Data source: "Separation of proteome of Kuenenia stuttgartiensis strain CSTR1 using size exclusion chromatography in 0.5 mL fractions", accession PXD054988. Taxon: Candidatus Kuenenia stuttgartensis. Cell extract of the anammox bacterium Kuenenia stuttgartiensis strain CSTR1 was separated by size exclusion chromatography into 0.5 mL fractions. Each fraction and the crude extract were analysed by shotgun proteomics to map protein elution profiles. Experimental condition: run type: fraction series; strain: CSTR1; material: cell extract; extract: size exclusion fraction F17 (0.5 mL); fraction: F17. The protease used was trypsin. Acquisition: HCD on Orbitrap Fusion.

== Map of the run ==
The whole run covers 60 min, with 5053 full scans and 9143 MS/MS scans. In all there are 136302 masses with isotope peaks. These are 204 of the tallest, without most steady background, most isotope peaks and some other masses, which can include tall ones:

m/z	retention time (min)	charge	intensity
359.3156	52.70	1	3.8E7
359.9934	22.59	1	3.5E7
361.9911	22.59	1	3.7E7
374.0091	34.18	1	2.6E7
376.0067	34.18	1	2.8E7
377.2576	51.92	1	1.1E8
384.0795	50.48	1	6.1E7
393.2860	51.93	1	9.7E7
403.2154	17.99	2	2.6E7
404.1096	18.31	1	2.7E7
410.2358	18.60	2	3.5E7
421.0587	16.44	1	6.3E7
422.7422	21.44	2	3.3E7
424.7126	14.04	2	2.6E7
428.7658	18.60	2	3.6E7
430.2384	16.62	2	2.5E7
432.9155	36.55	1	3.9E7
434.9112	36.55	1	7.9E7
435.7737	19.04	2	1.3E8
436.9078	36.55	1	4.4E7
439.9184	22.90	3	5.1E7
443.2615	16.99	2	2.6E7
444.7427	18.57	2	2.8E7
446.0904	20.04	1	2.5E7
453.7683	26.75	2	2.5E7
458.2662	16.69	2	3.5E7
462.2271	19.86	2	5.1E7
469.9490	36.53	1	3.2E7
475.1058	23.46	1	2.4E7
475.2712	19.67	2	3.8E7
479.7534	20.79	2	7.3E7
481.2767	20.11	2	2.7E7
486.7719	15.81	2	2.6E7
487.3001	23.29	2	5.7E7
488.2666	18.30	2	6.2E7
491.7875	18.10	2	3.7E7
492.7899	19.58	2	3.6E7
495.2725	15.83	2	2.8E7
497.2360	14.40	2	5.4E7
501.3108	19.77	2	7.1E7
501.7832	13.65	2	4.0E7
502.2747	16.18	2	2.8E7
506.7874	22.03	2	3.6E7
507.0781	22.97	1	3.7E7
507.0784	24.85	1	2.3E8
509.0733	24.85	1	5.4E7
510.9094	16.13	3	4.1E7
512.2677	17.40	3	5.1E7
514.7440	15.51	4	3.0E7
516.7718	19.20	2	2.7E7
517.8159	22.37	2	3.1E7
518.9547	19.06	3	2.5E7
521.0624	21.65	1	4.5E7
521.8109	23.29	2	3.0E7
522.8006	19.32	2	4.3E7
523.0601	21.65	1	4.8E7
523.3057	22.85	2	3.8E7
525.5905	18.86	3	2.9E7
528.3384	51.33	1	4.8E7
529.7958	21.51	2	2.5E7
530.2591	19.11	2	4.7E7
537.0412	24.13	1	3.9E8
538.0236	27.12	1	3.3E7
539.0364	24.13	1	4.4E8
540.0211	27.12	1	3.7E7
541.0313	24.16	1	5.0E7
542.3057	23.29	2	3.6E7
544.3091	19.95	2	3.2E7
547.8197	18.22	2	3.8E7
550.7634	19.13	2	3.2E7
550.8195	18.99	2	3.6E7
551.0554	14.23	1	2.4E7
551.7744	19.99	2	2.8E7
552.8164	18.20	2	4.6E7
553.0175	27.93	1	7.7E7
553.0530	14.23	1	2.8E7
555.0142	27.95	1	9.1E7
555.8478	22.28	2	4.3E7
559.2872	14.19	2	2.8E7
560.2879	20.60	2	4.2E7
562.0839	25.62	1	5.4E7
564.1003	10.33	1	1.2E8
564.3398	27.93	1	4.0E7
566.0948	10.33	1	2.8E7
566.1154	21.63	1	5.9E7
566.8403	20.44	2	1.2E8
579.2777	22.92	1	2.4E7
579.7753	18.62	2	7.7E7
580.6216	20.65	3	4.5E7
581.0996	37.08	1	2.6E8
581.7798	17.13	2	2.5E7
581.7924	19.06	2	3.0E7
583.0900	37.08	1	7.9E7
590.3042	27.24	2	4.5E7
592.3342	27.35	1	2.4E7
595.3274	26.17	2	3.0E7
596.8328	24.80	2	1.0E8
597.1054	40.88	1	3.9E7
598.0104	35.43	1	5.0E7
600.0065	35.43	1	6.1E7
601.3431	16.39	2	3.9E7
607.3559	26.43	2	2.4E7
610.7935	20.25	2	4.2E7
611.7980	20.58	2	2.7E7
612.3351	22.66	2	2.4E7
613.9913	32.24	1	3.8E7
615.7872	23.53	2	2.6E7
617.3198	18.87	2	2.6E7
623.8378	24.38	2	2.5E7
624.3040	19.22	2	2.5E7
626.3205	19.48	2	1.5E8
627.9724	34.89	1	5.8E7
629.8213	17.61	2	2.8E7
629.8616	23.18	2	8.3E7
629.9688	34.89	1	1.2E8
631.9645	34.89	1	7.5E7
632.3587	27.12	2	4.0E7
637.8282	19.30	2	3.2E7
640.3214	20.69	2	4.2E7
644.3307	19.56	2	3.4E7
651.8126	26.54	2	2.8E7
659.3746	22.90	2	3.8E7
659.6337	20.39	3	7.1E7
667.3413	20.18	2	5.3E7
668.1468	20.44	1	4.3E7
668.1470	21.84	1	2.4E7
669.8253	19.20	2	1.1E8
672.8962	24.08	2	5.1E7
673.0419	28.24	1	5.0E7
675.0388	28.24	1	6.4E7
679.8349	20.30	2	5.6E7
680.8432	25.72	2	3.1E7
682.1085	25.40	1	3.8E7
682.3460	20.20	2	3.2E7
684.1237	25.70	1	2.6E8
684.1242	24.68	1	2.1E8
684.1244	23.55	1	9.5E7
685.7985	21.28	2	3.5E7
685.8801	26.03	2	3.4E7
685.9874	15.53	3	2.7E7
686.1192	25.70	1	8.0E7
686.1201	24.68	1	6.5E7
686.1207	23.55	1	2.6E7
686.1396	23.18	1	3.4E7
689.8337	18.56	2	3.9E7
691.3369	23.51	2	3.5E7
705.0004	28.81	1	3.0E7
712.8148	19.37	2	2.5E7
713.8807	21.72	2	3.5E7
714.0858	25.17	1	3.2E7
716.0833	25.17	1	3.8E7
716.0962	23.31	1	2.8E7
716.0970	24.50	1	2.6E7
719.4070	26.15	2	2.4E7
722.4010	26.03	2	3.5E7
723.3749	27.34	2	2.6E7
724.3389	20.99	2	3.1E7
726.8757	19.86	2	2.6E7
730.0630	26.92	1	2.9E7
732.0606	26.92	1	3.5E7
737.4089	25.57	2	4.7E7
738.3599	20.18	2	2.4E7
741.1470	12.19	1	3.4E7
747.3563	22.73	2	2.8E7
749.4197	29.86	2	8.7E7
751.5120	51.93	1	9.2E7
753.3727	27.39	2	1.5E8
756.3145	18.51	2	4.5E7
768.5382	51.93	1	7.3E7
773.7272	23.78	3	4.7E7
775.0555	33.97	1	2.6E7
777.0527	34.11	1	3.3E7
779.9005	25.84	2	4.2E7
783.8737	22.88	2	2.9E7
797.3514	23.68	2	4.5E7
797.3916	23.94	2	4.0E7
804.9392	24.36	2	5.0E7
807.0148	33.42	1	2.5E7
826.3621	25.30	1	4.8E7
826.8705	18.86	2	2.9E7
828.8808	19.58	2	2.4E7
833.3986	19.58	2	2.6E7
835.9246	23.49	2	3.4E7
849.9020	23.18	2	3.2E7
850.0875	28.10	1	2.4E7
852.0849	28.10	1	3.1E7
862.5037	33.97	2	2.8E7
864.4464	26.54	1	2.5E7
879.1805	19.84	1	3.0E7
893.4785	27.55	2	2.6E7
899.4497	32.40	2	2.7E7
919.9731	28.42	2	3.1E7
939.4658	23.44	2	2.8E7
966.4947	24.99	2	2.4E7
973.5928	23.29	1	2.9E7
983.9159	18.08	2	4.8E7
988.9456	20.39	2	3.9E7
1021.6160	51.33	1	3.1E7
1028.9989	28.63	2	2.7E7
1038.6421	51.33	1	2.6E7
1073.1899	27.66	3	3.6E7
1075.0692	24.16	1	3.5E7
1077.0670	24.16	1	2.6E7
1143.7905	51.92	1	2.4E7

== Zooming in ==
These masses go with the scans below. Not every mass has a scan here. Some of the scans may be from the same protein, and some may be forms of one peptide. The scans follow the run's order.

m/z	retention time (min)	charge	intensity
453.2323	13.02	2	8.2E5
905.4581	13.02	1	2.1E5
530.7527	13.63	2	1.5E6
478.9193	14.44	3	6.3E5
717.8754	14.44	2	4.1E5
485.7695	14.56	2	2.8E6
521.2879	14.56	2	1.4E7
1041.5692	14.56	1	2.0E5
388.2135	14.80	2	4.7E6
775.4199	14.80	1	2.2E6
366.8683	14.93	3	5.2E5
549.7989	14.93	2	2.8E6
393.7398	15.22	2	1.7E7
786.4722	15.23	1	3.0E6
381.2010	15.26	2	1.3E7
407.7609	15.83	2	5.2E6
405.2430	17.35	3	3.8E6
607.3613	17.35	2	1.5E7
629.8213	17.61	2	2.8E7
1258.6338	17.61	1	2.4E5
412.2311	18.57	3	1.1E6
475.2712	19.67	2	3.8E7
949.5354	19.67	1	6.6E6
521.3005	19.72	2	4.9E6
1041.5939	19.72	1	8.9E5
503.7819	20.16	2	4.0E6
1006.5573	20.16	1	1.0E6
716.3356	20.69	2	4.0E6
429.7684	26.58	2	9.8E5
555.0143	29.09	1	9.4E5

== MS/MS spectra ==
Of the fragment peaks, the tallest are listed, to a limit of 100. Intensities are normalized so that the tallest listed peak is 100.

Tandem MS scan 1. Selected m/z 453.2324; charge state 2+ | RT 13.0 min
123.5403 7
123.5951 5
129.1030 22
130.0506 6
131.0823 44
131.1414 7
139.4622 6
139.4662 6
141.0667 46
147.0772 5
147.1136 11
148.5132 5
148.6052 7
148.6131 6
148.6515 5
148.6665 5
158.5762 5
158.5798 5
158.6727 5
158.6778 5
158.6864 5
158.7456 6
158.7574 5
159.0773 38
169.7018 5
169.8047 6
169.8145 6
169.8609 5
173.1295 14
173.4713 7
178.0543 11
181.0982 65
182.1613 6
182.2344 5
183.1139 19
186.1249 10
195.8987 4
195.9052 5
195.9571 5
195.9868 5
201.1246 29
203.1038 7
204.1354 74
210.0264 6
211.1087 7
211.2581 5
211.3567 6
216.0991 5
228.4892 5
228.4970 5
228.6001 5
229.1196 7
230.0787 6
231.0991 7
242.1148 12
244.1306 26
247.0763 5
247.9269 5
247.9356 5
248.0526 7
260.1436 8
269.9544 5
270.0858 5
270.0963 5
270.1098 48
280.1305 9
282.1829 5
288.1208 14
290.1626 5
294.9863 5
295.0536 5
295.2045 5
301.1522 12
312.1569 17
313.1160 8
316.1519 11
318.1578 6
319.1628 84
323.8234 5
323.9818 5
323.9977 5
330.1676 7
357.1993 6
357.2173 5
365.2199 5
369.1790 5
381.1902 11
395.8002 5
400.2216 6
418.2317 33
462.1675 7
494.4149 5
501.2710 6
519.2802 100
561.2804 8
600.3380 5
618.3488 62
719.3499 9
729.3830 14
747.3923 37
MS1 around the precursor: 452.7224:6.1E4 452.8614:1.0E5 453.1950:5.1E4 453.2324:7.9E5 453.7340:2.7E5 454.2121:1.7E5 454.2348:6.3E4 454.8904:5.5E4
ID: GTEVTVDGK
Chance of being right: 99%
From: Co-chaperonin GroES (groES, Q1PY42, Kuenenia stuttgartiensis)
Peak annotations: y5 at 519.2802; y3 at 319.1628; y2 at 204.1354; y6 at 618.3488; b3-H2O at 270.1098; b2-H2O at 141.0667; a2 at 131.0823; b2 at 159.0773; y7 at 747.3923; y4 at 418.2317; int(VT) at 201.1246; y1-H2O at 129.1030; int(VT-H2O) at 183.1139; int(TEV-H2O) at 312.1569; int(VT-CO) at 173.1295; b3 at 288.1208; y7-H2O at 729.3830; y3-H2O at 301.1522; y1 at 147.1136; int(TVD) at 316.1519; y2-H2O at 186.1249; y5^2 at 260.1436; int(EV) at 229.1196; int(TE) at 231.0991; int(EV-H2O) at 211.1087; int(TEV) at 330.1676; int(TE-CO) at 203.1038; y5-H2O at 501.2710; y4-H2O at 400.2216; b4-H2O at 369.1790; y6-H2O at 600.3380

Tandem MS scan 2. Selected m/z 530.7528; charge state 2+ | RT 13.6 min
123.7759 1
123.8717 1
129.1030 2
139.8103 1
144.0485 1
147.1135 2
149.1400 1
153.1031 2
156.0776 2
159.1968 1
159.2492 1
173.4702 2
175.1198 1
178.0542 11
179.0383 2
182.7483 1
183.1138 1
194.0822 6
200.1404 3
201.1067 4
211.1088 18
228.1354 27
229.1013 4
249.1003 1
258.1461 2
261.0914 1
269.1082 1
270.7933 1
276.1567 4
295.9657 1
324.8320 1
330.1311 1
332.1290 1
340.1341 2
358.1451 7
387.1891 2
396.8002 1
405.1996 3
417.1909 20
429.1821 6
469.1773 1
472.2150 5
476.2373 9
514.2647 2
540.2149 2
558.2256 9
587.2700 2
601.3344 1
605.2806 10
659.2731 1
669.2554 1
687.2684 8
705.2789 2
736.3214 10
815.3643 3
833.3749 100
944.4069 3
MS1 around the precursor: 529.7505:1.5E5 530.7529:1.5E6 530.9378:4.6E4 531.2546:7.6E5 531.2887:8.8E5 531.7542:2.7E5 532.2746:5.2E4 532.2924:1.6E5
ID: VQPMEAEEK
Chance of being right: 99%
From: Co-chaperonin GroES (groES, Q1PY42, Kuenenia stuttgartiensis)
Peak annotations: y7 at 833.3749; b2 at 228.1354; y7^2 at 417.1909; b2-NH3 at 211.1088; y5 at 605.2806; y6 at 736.3214; int(PMEAE) at 558.2256; y4 at 476.2373; int(PMEAEE) at 687.2684; int(PME) at 358.1451; int(PMEA) at 429.1821; y8-H2O^2 at 472.2150; int(PM) at 229.1013; y2 at 276.1567; int(PM-CO) at 201.1067; y7-H2O at 815.3643; y8-NH3 at 944.4069; y3 at 405.1996; a2 at 200.1404; y5-H2O at 587.2700; y3-H2O at 387.1891; y1-H2O at 129.1030; y1 at 147.1135; y2-H2O at 258.1461; int(PME-H2O) at 340.1341; int(EAE) at 330.1311; int(MEA) at 332.1290; int(ME) at 261.0914

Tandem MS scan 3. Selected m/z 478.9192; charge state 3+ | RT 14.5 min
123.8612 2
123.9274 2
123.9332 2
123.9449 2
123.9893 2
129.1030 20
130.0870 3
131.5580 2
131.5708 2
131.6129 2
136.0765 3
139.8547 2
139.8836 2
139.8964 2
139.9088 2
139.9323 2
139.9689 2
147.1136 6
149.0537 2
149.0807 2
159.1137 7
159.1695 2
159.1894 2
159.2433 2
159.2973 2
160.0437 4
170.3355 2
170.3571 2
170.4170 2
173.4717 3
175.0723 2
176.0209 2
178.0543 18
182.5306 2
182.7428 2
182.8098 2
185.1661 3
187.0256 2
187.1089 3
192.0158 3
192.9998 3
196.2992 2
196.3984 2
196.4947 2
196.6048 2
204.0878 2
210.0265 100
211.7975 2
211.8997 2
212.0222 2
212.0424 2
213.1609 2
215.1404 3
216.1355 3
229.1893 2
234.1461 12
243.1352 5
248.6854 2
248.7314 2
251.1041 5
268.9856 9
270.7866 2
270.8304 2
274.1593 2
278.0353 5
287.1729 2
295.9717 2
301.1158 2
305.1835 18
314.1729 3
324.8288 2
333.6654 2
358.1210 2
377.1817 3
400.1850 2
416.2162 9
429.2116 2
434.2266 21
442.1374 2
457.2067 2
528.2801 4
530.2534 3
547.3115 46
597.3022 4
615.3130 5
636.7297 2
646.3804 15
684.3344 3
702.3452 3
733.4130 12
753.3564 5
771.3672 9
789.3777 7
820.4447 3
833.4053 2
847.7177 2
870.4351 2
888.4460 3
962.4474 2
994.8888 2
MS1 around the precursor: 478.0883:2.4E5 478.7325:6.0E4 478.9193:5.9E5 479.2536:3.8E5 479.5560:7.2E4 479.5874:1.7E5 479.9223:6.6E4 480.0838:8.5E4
ID: VKGDAGSSSVIEASK
Chance of being right: 99%
From: DUF5666 domain-containing protein (kustb0227, Q1PUR1, Kuenenia stuttgartiensis)
Peak annotations: y5 at 547.3115; y4 at 434.2266; y1-H2O at 129.1030; y3 at 305.1835; y6 at 646.3804; y2 at 234.1461; y7 at 733.4130; b9-H2O at 771.3672; y4-H2O at 416.2162; b9 at 789.3777; y1 at 147.1136; b7 at 615.3130; b6 at 528.2801; b7-H2O at 597.3022; y8 at 820.4447; b8-H2O at 684.3344; b10 at 888.4460; y2-H2O at 216.1355; y1-NH3 at 130.0870; b8 at 702.3452; int(IEA) at 314.1729; y5^2 at 274.1593; int(GDAG) at 301.1158; y3-H2O at 287.1729; b10-H2O at 870.4351

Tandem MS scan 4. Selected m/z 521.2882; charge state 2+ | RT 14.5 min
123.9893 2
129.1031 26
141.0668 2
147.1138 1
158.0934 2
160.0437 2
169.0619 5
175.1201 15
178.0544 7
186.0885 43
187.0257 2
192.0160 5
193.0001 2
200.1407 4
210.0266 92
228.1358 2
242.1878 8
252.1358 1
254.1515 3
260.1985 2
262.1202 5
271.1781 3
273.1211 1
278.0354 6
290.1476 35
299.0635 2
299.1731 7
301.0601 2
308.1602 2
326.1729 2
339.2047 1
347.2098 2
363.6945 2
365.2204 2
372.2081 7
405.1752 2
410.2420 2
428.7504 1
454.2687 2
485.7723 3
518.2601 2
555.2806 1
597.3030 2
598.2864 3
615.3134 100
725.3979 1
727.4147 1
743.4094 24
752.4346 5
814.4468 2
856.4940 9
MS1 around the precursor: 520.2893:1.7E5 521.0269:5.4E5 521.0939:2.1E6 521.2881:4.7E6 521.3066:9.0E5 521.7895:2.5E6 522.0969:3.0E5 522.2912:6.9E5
ID: ANIKPLDDR
Chance of being right: 99%
From: Co-chaperonin GroES (groES, Q1PY42, Kuenenia stuttgartiensis)
Peak annotations: y5 at 615.3134; b2 at 186.0885; y2 at 290.1476; y6 at 743.4094; y1 at 175.1201; y7 at 856.4940; int(IK) at 242.1878; b3 at 299.1731; y6^2 at 372.2081; b2-NH3 at 169.0619; b7 at 752.4346; int(NI-CO) at 200.1407; a3 at 271.1781; b5-NH3^2 at 254.1515; y8^2 at 485.7723; y5-NH3 at 598.2864; y4 at 518.2601; y5^2 at 308.1602; int(NI) at 228.1358; a2 at 158.0934; y3 at 405.1752; int(KPLD) at 454.2687; b4-NH3 at 410.2420; y6-NH3^2 at 363.6945; int(PLD) at 326.1729; y5-H2O at 597.3030; y2-NH3 at 273.1211; y7^2 at 428.7504; y6-H2O at 725.3979

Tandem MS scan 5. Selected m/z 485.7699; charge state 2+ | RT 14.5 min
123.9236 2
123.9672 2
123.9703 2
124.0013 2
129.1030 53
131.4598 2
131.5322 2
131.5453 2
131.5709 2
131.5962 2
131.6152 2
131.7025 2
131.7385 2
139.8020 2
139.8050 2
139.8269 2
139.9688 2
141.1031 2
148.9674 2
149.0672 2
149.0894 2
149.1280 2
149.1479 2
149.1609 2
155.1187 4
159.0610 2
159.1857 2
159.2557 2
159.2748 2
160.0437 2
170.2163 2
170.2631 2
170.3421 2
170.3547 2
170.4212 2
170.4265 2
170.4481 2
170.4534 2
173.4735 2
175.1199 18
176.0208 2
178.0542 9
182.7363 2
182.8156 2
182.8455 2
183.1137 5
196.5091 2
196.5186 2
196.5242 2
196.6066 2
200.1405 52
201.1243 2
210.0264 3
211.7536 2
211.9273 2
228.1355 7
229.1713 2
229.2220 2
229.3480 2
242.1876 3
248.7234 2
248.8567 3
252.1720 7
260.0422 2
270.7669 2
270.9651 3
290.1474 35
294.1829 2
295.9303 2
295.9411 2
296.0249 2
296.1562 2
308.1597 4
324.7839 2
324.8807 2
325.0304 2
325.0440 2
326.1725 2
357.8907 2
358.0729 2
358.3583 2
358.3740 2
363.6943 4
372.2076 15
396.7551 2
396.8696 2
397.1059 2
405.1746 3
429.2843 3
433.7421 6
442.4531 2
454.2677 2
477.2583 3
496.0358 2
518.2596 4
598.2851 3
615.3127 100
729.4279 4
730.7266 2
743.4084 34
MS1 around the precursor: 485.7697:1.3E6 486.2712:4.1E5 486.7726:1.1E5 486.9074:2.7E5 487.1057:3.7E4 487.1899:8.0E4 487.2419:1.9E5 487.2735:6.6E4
Compared with scan 4, this peptide measures about 71.04 Da lighter. The two peak together, so the shorter may have broken off the longer in the ion source. Shared peaks include scan 4's y1, y2, y3, y4, y5, y5^2, y6 and y6^2. Moved by the same mass: scan 4's b3 to 228.1355 (b2 here).
ID: NIKPLDDR
Chance of being right: 99%
From: Co-chaperonin GroES (groES, Q1PY42, Kuenenia stuttgartiensis)
Peak annotations: y5 at 615.3127; a2 at 200.1405; y2 at 290.1474; y6 at 743.4084; y1 at 175.1199; y6^2 at 372.2076; b2 at 228.1355; y5^2 at 308.1597; y6-NH3^2 at 363.6943; y4 at 518.2596; precursor-NH3^2 at 477.2583; int(IK) at 242.1876; y5-NH3 at 598.2851; y3 at 405.1746; int(PLD) at 326.1725; int(KPLD) at 454.2677

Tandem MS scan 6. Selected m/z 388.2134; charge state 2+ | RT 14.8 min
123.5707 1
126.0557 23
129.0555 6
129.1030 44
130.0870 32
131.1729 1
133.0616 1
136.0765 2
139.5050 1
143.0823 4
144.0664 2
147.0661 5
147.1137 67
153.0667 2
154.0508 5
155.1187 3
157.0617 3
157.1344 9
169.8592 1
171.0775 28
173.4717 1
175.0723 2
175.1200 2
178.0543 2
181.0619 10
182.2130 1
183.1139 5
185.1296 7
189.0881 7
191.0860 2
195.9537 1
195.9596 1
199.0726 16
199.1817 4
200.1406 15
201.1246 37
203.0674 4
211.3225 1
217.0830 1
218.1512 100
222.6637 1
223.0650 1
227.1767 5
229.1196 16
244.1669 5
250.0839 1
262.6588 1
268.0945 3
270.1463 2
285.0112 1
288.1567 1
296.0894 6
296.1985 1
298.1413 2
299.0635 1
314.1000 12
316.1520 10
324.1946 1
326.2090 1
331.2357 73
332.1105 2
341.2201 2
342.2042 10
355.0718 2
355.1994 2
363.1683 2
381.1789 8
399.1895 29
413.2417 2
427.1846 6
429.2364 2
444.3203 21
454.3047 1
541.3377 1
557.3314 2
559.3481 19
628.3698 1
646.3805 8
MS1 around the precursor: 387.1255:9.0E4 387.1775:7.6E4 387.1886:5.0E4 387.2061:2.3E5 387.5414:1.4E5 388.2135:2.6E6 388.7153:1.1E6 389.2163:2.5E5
ID: ESDILAK
Chance of being right: 99%
From: Co-chaperonin GroES (groES, Q1PY42, Kuenenia stuttgartiensis)
Peak annotations: y2 at 218.1512; y3 at 331.2357; y1 at 147.1137; y1-H2O at 129.1030; y2-NH3 at 201.1246; y1-NH3 at 130.0870; y4 at 444.3203; y5 at 559.3481; int(DI) at 229.1196; b2-H2O at 199.0726; y2-H2O at 200.1406; b3-H2O at 314.1000; int(DIL) at 342.2042; int(SDI) at 316.1520; int(LA-CO) at 157.1344; y6 at 646.3805; int(LA) at 185.1296; a2 at 189.0881; b4-H2O at 427.1846; int(IL) at 227.1767; int(IL-CO) at 199.1817; int(SD) at 203.0674; int(SD-CO) at 175.0723; int(SDIL) at 429.2364; b3 at 332.1105; int(DILA) at 413.2417; int(SDI-H2O) at 298.1413; y5-H2O at 541.3377; y6-H2O at 628.3698; b2 at 217.0830; y4^2 at 222.6637

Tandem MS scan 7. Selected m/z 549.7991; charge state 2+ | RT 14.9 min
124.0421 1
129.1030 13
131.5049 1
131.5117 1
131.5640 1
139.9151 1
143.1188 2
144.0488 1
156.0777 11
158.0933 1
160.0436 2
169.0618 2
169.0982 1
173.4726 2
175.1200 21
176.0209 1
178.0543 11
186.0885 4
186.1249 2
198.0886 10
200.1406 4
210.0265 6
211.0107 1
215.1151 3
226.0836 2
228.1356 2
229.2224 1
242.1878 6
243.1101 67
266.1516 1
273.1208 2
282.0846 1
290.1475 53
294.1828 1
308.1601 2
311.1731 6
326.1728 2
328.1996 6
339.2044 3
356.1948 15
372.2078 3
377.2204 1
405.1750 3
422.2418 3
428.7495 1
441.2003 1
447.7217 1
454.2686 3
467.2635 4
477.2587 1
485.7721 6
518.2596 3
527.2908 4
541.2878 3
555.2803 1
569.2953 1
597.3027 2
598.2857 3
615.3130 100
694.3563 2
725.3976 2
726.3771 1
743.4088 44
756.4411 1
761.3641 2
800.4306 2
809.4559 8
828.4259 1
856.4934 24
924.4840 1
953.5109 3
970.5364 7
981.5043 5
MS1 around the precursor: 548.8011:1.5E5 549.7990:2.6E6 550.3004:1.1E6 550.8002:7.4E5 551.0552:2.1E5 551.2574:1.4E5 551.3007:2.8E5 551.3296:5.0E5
Compared with scan 4, the neutral mass is about 57.02 Da heavier. Recurring here: that scan's y4, y5, y5^2, y6, y6^2, y7, y7^2 and y8^2. Shifted by that mass: that scan's b2 to 243.1101, b3 to 356.1948, b7 to 809.4559.
ID: [+57.0215]-ANIKPLDDR
Chance of being right: 85%
From: Co-chaperonin GroES (groES, Q1PY42, Kuenenia stuttgartiensis)
Peak annotations: y5 at 615.3130; b2 at 243.1101; y2 at 290.1475; y6 at 743.4088; y7 at 856.4934; y1 at 175.1200; b3 at 356.1948; b7 at 809.4559; y8 at 970.5364; y8^2 at 485.7721; a3 at 328.1996; int(IK) at 242.1878; int(NI-CO) at 200.1406; b4-NH3 at 467.2635; y5-NH3 at 598.2857; int(KPLD) at 454.2686; y6^2 at 372.2078; a2 at 215.1151; y8-NH3 at 953.5109; y3 at 405.1750; precursor-NH3^2 at 541.2878; b6-NH3^2 at 339.2044; y4 at 518.2596; y6-H2O at 725.3976; y2-NH3 at 273.1208; int(PLD) at 326.1728; b2-NH3 at 226.0836; int(NI) at 228.1356; y5-H2O at 597.3027; y5^2 at 308.1601; y8-NH3^2 at 477.2587; y6-NH3 at 726.3771; b8 at 924.4840; int(PLDD) at 441.2003; y1-NH3 at 158.0933; y7^2 at 428.7495

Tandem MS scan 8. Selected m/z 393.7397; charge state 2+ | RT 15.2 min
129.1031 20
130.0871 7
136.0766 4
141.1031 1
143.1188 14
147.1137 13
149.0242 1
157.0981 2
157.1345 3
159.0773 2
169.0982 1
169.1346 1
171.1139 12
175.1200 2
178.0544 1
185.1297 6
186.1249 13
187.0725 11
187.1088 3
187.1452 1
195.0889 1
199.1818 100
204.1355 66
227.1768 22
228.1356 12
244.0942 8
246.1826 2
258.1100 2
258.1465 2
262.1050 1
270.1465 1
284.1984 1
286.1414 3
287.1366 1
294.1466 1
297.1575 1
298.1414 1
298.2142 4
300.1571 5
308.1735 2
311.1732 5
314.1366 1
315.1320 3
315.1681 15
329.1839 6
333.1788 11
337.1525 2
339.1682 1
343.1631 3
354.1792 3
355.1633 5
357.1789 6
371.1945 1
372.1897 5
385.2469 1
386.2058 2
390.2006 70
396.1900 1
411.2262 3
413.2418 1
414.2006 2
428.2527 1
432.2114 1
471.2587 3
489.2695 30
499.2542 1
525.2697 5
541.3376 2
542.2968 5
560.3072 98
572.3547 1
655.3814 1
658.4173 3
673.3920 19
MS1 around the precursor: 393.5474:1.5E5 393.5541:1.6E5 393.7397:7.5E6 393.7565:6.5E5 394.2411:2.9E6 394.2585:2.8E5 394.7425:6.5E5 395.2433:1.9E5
ID: IIAVGEGK
Chance of being right: 99%
From: Co-chaperonin GroES (groES, Q1PY42, Kuenenia stuttgartiensis)
Peak annotations: a2 at 199.1818; y6 at 560.3072; y4 at 390.2006; y2 at 204.1355; y5 at 489.2695; b2 at 227.1768; y1-H2O at 129.1031; y7 at 673.3920; y3-H2O at 315.1681; int(AV-CO) at 143.1188; y2-H2O at 186.1249; y1 at 147.1137; int(AVG) at 228.1356; int(AV) at 171.1139; int(GE) at 187.0725; y3 at 333.1788; int(GEG) at 244.0942; y1-NH3 at 130.0871; int(AVGE) at 357.1789; int(IA) at 185.1297; y6-H2O at 542.2968; y4-H2O at 372.1897; b3 at 298.2142; int(VGE) at 286.1414; int(IA-CO) at 157.1345; y5-H2O at 471.2587; y2-NH3 at 187.1088; int(VGEG) at 343.1631; int(GE-CO) at 159.0773; int(VG) at 157.0981; y7-H2O at 655.3814; int(IAV) at 284.1984

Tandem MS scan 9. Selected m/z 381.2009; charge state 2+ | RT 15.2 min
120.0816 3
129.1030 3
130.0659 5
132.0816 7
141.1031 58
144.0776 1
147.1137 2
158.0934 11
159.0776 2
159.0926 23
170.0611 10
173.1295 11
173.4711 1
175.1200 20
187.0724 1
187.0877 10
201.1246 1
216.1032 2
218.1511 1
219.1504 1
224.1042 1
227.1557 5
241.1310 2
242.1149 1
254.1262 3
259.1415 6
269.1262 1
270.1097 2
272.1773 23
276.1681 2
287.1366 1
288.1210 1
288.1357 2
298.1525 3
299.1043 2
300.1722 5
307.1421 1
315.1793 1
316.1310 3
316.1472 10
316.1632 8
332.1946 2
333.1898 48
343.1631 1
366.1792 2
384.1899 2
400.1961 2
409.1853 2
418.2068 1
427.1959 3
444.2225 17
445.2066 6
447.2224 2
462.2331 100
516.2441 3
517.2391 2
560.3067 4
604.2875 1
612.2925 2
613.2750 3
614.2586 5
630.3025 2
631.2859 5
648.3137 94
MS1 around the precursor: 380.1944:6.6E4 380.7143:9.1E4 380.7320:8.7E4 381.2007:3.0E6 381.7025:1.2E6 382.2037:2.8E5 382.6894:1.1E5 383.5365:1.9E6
ID: no peptide assigned

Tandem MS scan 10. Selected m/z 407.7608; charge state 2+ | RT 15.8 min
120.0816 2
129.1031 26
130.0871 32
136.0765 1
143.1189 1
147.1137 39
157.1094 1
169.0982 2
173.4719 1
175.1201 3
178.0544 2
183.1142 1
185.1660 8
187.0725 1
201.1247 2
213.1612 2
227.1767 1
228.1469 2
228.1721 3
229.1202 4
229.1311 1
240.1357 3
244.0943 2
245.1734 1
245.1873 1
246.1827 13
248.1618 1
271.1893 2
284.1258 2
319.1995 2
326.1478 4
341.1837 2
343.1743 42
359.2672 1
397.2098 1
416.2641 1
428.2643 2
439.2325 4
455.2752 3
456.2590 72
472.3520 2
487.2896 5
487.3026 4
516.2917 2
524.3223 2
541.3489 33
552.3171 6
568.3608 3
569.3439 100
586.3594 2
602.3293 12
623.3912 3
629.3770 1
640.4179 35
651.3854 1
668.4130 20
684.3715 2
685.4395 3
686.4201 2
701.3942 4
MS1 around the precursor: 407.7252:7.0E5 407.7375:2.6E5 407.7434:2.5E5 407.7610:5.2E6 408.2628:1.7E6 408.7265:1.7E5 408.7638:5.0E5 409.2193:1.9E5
ID: RADLLVK
Chance of being right: 99%
From: Co-chaperonin GroES (groES, Q1PY42, Kuenenia stuttgartiensis)
Peak annotations: b5 at 569.3439; b4 at 456.2590; b3 at 343.1743; y1 at 147.1137; a6 at 640.4179; a5 at 541.3489; y1-NH3 at 130.0871; y1-H2O at 129.1031; b6 at 668.4130; y2 at 246.1827; int(LV-CO) at 185.1660; b5-NH3 at 552.3171; b3-NH3 at 326.1478; b4-NH3 at 439.2325; int(DL) at 229.1202; y2-H2O at 228.1721; a4 at 428.2643; int(DL-CO) at 201.1247; y4 at 472.3520; int(LV) at 213.1612; b2 at 228.1469; int(LL) at 227.1767; y3 at 359.2672; int(AD) at 187.0725; b6-NH3 at 651.3854

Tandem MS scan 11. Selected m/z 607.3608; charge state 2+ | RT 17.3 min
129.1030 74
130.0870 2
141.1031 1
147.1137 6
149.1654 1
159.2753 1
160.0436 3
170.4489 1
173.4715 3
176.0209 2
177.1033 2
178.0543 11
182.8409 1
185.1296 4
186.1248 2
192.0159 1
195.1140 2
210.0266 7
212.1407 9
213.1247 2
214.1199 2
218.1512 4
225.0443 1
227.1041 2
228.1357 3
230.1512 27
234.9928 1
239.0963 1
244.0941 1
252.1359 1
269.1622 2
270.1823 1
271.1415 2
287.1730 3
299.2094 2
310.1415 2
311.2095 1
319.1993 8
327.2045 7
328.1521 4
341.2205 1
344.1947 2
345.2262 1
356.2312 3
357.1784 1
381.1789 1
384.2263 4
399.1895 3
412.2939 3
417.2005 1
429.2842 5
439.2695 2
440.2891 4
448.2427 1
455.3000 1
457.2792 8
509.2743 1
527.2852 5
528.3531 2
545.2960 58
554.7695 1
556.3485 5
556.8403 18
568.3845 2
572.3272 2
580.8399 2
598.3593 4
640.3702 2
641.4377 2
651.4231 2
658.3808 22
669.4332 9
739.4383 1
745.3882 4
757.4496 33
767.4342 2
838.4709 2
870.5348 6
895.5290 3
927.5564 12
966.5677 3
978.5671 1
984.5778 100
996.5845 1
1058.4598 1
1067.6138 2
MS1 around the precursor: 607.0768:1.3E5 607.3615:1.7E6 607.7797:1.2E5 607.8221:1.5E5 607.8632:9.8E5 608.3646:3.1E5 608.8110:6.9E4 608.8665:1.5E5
ID: TKGGIVLPETAK
Chance of being right: 99%
From: Co-chaperonin GroES (groES, Q1PY42, Kuenenia stuttgartiensis)
Peak annotations: y10 at 984.5778; y1-H2O at 129.1030; y5 at 545.2960; y7 at 757.4496; b2 at 230.1512; y6 at 658.3808; y11^2 at 556.8403; y9 at 927.5564; b7 at 669.4332; b2-H2O at 212.1407; y3 at 319.1993; b5 at 457.2792; int(GGIV) at 327.2045; y8 at 870.5348; y1 at 147.1137; b6 at 556.3485; y5-H2O at 527.2852; a5 at 429.2842; y2 at 218.1512; precursor-H2O^2 at 598.3593; int(PET) at 328.1521; b3 at 287.1730; int(KGGI) at 356.2312; int(PETA) at 399.1895; y10-H2O at 966.5677; b9 at 895.5290; int(GGI) at 228.1357; y1-NH3 at 130.0870; int(KG) at 186.1248; b2-NH3 at 213.1247; b4 at 344.1947; a6 at 528.3531; b3-H2O at 269.1622; int(PET-H2O) at 310.1415; b11 at 1067.6138; int(PE) at 227.1041; a7 at 641.4377; y6-H2O at 640.3702; b7-H2O at 651.4231; b5-H2O at 439.2695; y4 at 448.2427; b10 at 996.5845; b10-H2O at 978.5671; y7-H2O at 739.4383; int(GIV) at 270.1823

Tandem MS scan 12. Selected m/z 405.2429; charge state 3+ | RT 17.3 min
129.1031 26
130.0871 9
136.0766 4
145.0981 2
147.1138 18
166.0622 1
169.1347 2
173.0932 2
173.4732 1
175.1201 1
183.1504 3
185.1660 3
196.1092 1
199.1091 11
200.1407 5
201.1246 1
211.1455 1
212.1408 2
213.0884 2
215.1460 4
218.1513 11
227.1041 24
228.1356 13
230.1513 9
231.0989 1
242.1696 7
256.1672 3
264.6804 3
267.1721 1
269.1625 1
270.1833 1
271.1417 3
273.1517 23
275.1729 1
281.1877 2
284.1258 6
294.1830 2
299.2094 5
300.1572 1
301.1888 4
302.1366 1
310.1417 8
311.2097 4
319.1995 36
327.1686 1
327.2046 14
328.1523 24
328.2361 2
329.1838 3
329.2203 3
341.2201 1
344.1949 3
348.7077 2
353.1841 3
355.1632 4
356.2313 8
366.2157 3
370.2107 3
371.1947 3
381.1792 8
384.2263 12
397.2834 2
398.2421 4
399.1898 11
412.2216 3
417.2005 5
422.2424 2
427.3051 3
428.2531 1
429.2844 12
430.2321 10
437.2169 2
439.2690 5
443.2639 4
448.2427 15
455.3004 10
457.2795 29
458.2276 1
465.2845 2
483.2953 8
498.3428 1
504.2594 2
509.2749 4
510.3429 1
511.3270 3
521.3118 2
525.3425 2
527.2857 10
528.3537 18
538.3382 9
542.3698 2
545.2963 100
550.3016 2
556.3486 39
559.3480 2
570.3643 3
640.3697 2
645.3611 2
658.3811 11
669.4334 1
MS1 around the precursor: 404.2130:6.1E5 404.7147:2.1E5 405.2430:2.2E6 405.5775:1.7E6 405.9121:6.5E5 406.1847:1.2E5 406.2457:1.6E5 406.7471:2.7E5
The same neutral mass as scan 11, at another charge and at about the same time. Shared peaks include that scan's b6, b7, y1, y2, y3, y4, y5 and y6.
ID: TKGGIVLPETAK
Chance of being right: 99%
From: Co-chaperonin GroES (groES, Q1PY42, Kuenenia stuttgartiensis)
Peak annotations: y5 at 545.2963; b6 at 556.3486; y3 at 319.1995; b5 at 457.2795; y1-H2O at 129.1031; int(PE) at 227.1041; int(PET) at 328.1523; y5^2 at 273.1517; y1 at 147.1138; a6 at 528.3537; y4 at 448.2427; int(GGIV) at 327.2046; int(GGI) at 228.1356; a5 at 429.2844; int(PE-CO) at 199.1091; int(PETA) at 399.1898; y2 at 218.1513; y6 at 658.3811; y4-H2O at 430.2321; y5-H2O at 527.2857; b6-H2O at 538.3382; b2 at 230.1513; y1-NH3 at 130.0871; int(KGGI) at 356.2313; int(PET-H2O) at 310.1417; int(ETA-H2O) at 284.1258; b5-H2O at 439.2690; y2-H2O at 200.1407; y3-H2O at 301.1888; b4 at 344.1949; int(LP-CO) at 183.1504; int(TA) at 173.0932; int(TA-CO) at 145.0981; b2-H2O at 212.1408; int(ET-H2O) at 213.0884; y6-H2O at 640.3697; int(ET) at 231.0989; b4-NH3 at 327.1686; int(GIV) at 270.1833; b3-H2O at 269.1625; y2-NH3 at 201.1246; b7 at 669.4334; int(ETA) at 302.1366; int(LP) at 211.1455

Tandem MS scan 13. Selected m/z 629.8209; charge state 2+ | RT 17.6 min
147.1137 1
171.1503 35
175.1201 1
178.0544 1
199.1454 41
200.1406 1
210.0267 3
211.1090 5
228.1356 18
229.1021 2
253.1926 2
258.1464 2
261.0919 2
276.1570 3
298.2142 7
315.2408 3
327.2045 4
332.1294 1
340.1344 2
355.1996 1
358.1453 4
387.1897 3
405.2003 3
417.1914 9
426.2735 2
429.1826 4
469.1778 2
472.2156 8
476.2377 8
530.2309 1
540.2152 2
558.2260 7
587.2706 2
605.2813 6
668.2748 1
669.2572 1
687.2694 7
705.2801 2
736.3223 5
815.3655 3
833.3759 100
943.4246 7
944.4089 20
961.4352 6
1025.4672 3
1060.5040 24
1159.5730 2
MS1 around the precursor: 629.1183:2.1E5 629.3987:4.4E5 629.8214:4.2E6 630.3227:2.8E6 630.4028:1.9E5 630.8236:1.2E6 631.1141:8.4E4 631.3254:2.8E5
Compared with scan 2, the neutral mass is about 198.14 Da heavier. Recurring here: that scan's y1, y2, y3, y4, y5, y6, y7 and y7^2. Shifted by that mass: scan 2's b2 to 426.2735 (b4 here).
ID: VVVQPMEAEEK
Chance of being right: 99%
From: Co-chaperonin GroES (groES, Q1PY42, Kuenenia stuttgartiensis)
Peak annotations: y7 at 833.3759; b2 at 199.1454; a2 at 171.1503; y9 at 1060.5040; y8-NH3 at 944.4089; int(VQ) at 228.1356; y7^2 at 417.1914; y4 at 476.2377; y8-H2O^2 at 472.2156; b3 at 298.2142; int(PMEAE) at 558.2260; y8-H2O at 943.4246; int(PMEAEE) at 687.2694; y8 at 961.4352; y5 at 605.2813; y6 at 736.3223; int(PME) at 358.1453; int(VVQ) at 327.2045; int(PMEA) at 429.1826; y7-H2O at 815.3655; y2 at 276.1570; y3-H2O at 387.1897; y3 at 405.2003; int(PME-H2O) at 340.1344; y2-H2O at 258.1464; int(ME) at 261.0919; y10 at 1159.5730; b4 at 426.2735; int(PM) at 229.1021; y5-H2O at 587.2706; int(MEA) at 332.1294; int(VQ-CO) at 200.1406; y1 at 147.1137

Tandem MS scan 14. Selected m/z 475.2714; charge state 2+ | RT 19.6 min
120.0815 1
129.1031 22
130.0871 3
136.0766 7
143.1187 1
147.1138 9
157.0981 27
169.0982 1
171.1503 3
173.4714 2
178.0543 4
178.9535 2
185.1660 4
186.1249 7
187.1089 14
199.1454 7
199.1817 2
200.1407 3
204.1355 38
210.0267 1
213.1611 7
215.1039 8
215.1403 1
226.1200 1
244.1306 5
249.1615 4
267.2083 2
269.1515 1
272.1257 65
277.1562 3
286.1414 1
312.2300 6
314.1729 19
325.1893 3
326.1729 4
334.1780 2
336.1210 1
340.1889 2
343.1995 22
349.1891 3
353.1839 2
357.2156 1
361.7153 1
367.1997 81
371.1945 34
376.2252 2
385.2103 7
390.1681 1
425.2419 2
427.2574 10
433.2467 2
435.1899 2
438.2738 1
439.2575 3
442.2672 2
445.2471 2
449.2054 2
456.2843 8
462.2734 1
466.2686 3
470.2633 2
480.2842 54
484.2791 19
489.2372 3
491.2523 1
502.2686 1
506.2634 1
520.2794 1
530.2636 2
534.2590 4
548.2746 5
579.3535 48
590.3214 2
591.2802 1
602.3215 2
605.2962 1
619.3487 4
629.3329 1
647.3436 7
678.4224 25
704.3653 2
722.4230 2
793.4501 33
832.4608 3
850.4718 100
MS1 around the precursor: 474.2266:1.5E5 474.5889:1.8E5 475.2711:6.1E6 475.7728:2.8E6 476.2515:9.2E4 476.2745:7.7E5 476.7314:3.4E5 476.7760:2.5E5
ID: VGDVVLYGK
Chance of being right: 99%
From: Co-chaperonin GroES (groES, Q1PY42, Kuenenia stuttgartiensis)
Peak annotations: y8 at 850.4718; y3 at 367.1997; b3 at 272.1257; y4 at 480.2842; y5 at 579.3535; y2 at 204.1355; b4 at 371.1945; y7 at 793.4501; b2 at 157.0981; y6 at 678.4224; a2 at 129.1031; a4 at 343.1995; int(DVV) at 314.1729; y2-NH3 at 187.1089; int(DVVL) at 427.2574; y1 at 147.1138; int(DV) at 215.1039; Imm-Y at 136.0766; int(VL) at 213.1611; int(VV) at 199.1454; y2-H2O at 186.1249; int(VVL) at 312.2300; a3 at 244.1306; int(VL-CO) at 185.1660; int(LY-CO) at 249.1615; y1-NH3 at 130.0871; int(VV-CO) at 171.1503; y8-H2O at 832.4608; precursor-H2O^2 at 466.2686; y3-H2O at 349.1891; int(LY) at 277.1562; int(LYG) at 334.1780; b4-H2O at 353.1839; b5 at 470.2633; int(VLY) at 376.2252; a5 at 442.2672; int(VLYG) at 433.2467; y4-H2O at 462.2734

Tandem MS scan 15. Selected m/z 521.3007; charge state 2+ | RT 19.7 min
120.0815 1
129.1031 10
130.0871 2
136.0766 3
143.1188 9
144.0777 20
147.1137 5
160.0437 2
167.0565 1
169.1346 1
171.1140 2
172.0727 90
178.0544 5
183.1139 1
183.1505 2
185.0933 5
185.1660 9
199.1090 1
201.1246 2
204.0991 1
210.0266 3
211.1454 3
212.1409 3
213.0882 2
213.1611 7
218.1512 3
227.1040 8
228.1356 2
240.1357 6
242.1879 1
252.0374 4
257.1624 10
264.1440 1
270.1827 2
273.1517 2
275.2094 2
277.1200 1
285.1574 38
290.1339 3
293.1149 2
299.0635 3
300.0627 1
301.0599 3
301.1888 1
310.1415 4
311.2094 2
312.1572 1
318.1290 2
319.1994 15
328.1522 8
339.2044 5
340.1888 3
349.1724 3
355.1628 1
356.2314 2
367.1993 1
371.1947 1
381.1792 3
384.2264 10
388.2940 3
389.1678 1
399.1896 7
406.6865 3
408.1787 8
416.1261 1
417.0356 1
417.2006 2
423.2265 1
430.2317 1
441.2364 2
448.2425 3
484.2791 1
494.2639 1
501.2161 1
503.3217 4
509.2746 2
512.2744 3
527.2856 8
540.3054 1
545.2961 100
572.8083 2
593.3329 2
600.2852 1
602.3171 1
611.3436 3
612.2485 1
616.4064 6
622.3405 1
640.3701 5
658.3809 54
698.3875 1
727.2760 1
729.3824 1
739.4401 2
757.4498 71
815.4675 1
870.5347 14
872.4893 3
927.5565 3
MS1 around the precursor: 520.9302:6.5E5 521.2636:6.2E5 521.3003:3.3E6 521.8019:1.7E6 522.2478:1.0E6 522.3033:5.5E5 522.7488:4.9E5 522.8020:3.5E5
Compared with scan 12, the neutral mass is about 172.12 Da lighter. Recurring here: that scan's y1, y2, y3, y4, y5, y5^2 and y6. Shifted by that mass: scan 12's b4 to 172.0727 (b2 here), b5 to 285.1574 (b3 here), b6 to 384.2264 (b4 here).
ID: [+57.0215]-GGIVLPETAK
Chance of being right: 90%
From: Co-chaperonin GroES (groES, Q1PY42, Kuenenia stuttgartiensis)
Peak annotations: y5 at 545.2961; b2 at 172.0727; y7 at 757.4498; y6 at 658.3809; b3 at 285.1574; a2 at 144.0777; y3 at 319.1994; y8 at 870.5347; y1-H2O at 129.1031; b4 at 384.2264; a3 at 257.1624; int(IV-CO) at 185.1660; int(GI-CO) at 143.1188; int(PET) at 328.1522; int(PE) at 227.1040; y5-H2O at 527.2856; int(IV) at 213.1611; int(PETA) at 399.1896; y1 at 147.1137; y6-H2O at 640.3701; int(PET-H2O) at 310.1415; y9 at 927.5565; y2 at 218.1512; y4 at 448.2425; int(LP) at 211.1454; int(LPE) at 340.1888; int(GIV) at 270.1827; int(GI) at 171.1140; y1-NH3 at 130.0871; a4 at 356.2314; int(LP-CO) at 183.1505; y2-NH3 at 201.1246; y7-H2O at 739.4401; int(LPET) at 441.2364; y5^2 at 273.1517; y3-H2O at 301.1888; int(PE-CO) at 199.1090; y4-H2O at 430.2317; y5-H2O^2 at 264.1440

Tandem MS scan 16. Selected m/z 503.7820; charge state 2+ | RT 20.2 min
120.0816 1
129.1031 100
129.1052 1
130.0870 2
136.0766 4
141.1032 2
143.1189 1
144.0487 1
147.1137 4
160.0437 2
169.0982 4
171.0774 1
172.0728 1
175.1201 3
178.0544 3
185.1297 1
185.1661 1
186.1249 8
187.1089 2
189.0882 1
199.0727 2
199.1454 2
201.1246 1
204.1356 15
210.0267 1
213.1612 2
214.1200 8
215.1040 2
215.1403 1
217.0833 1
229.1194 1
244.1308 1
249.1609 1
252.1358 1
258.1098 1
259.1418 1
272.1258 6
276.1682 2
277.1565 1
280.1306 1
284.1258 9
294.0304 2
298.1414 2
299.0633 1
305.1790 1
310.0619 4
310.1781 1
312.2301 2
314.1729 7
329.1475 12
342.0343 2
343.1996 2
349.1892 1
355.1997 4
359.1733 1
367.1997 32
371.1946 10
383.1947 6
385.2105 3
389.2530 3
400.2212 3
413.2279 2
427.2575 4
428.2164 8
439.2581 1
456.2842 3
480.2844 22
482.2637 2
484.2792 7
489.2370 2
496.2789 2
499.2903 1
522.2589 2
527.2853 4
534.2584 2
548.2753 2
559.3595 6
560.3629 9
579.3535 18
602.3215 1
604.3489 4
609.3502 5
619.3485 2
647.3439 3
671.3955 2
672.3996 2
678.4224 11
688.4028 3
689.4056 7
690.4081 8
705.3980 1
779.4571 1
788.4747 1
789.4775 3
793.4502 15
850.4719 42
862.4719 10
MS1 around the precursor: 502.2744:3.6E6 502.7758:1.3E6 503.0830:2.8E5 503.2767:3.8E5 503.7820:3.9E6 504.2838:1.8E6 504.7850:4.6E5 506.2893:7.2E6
Compared with scan 14, this peptide measures about 57.02 Da heavier. Recurring here: that scan's y1, y2, y3, y4, y5, y6, y7 and y8. Moved by the same mass: that scan's b2 to 214.1200, b3 to 329.1475, b4 to 428.2164, b5 to 527.2853.
ID: [+57.0215]-VGDVVLYGK
Chance of being right: 85%
From: Co-chaperonin GroES (groES, Q1PY42, Kuenenia stuttgartiensis)
Peak annotations: a1 at 129.1031; y8 at 850.4719; y3 at 367.1997; y4 at 480.2844; y5 at 579.3535; y2 at 204.1356; y7 at 793.4502; b3 at 329.1475; y6 at 678.4224; int(GDVV) at 371.1946; a2 at 186.1249; b2 at 214.1200; b4 at 428.2164; int(DVV) at 314.1729; int(GDV) at 272.1258; y1 at 147.1137; b5 at 527.2853; Imm-Y at 136.0766; int(DVVL) at 427.2575; a4 at 400.2212; y2-NH3 at 187.1089; y1-NH3 at 130.0870; int(DV) at 215.1040; int(VVL) at 312.2301; int(VL) at 213.1612; int(VV) at 199.1454; a5 at 499.2903; y3-H2O at 349.1892; int(VL-CO) at 185.1661; int(LY-CO) at 249.1609; int(LY) at 277.1565

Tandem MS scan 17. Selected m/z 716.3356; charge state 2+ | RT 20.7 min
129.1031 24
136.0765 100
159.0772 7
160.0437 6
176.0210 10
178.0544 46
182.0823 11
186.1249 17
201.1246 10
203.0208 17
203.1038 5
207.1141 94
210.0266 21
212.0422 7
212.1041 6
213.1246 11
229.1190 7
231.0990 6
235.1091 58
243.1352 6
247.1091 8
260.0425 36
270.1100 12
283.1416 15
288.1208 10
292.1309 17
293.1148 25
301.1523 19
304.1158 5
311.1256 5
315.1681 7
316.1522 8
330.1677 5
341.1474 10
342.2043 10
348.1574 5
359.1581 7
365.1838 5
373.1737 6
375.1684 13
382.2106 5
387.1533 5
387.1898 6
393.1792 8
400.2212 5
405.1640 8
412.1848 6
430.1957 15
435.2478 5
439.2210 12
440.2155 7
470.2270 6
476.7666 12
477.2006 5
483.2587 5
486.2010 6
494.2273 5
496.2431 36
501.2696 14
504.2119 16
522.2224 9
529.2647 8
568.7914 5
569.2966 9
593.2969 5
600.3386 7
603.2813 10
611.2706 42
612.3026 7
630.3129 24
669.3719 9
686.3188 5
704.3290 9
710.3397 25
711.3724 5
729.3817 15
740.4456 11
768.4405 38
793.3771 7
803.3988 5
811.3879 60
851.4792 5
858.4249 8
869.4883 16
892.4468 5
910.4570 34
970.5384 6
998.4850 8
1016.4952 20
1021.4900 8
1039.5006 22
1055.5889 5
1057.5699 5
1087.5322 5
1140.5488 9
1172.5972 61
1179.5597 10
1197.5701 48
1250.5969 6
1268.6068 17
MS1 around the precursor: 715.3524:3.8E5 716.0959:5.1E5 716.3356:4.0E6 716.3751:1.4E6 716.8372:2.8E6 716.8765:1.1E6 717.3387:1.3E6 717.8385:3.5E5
ID: YAGTEVTVDGKEY
Chance of being right: 99%
From: Co-chaperonin GroES (groES, Q1PY42, Kuenenia stuttgartiensis)
Peak annotations: Imm-Y at 136.0765; a2 at 207.1141; y7 at 811.3879; b2 at 235.1091; y11 at 1197.5701; y5 at 611.2706; y4 at 496.2431; y8 at 910.4570; y6 at 710.3397; y2-H2O at 293.1148; y9 at 1039.5006; int(DGK) at 301.1523; int(GK) at 186.1249; b3 at 292.1309; y12 at 1268.6068; b5-H2O at 504.2119; int(DGKE) at 430.1957; b4-H2O at 375.1684; int(GTE-H2O) at 270.1100; y3 at 439.2210; y1 at 182.0823; int(GTE) at 288.1208; int(VT) at 201.1246; y11-H2O at 1179.5597; b6-H2O at 603.2813; y10 at 1140.5488; b5 at 522.2224; b7-H2O at 704.3290; b4 at 393.1792; int(TVD) at 316.1522; y9-H2O at 1021.4900; int(GT) at 159.0772; y7-H2O at 793.3771; int(GKE) at 315.1681; int(AGTE) at 359.1581; int(EV) at 229.1190; int(GTEV) at 387.1898; b12 at 1250.5969; int(TVDG) at 373.1737; int(TE) at 231.0990; int(VDGK) at 400.2212; int(TE-CO) at 203.1038; b8-H2O at 803.3988; y8-H2O at 892.4468; y2 at 311.1256; a5 at 494.2273; int(TEV) at 330.1677; a4 at 365.1838

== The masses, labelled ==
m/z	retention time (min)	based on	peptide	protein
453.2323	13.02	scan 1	GTEVTVDGK	groES
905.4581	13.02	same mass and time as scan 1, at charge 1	GTEVTVDGK	groES
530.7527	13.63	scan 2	VQPMEAEEK	groES
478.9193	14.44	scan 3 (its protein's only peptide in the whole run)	VKGDAGSSSVIEASK	DUF5666 domain-containing protein (Q1PUR1) (rests on one peptide)
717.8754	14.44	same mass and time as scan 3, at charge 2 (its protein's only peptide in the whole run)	VKGDAGSSSVIEASK	DUF5666 domain-containing protein (Q1PUR1) (rests on one peptide)
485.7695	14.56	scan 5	NIKPLDDR	groES
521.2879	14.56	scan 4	ANIKPLDDR	groES
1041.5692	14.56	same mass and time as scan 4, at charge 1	ANIKPLDDR	groES
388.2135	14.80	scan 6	ESDILAK	groES
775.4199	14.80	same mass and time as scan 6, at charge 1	ESDILAK	groES
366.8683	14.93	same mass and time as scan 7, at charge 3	[+57.0215]-ANIKPLDDR	groES
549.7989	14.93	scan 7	[+57.0215]-ANIKPLDDR	groES
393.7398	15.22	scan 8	IIAVGEGK	groES
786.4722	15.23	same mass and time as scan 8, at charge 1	IIAVGEGK	groES
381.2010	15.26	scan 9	unassigned	-
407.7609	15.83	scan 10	RADLLVK	groES
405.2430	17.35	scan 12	TKGGIVLPETAK	groES
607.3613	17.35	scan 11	TKGGIVLPETAK	groES
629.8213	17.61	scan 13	VVVQPMEAEEK	groES
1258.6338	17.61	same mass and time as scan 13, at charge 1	VVVQPMEAEEK	groES
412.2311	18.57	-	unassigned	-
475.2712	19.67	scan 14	VGDVVLYGK	groES
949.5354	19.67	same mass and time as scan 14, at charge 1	VGDVVLYGK	groES
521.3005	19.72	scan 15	[+57.0215]-GGIVLPETAK	groES
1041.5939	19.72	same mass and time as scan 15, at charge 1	[+57.0215]-GGIVLPETAK	groES
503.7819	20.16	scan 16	[+57.0215]-VGDVVLYGK	groES
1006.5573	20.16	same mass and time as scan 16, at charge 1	[+57.0215]-VGDVVLYGK	groES
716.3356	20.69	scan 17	YAGTEVTVDGKEY	groES
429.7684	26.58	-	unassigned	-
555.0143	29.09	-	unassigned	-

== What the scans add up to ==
- Scans 1, 2, 4, 5, 6, 7, 8, 10, 11, 12, 13, 14, 15, 16 and 17: 12 peptides of Co-chaperonin GroES (groES, Q1PY42, Kuenenia stuttgartiensis). These scans cover residues 2-33, 41-48, 55-83 and 88-94 of its 96 residues.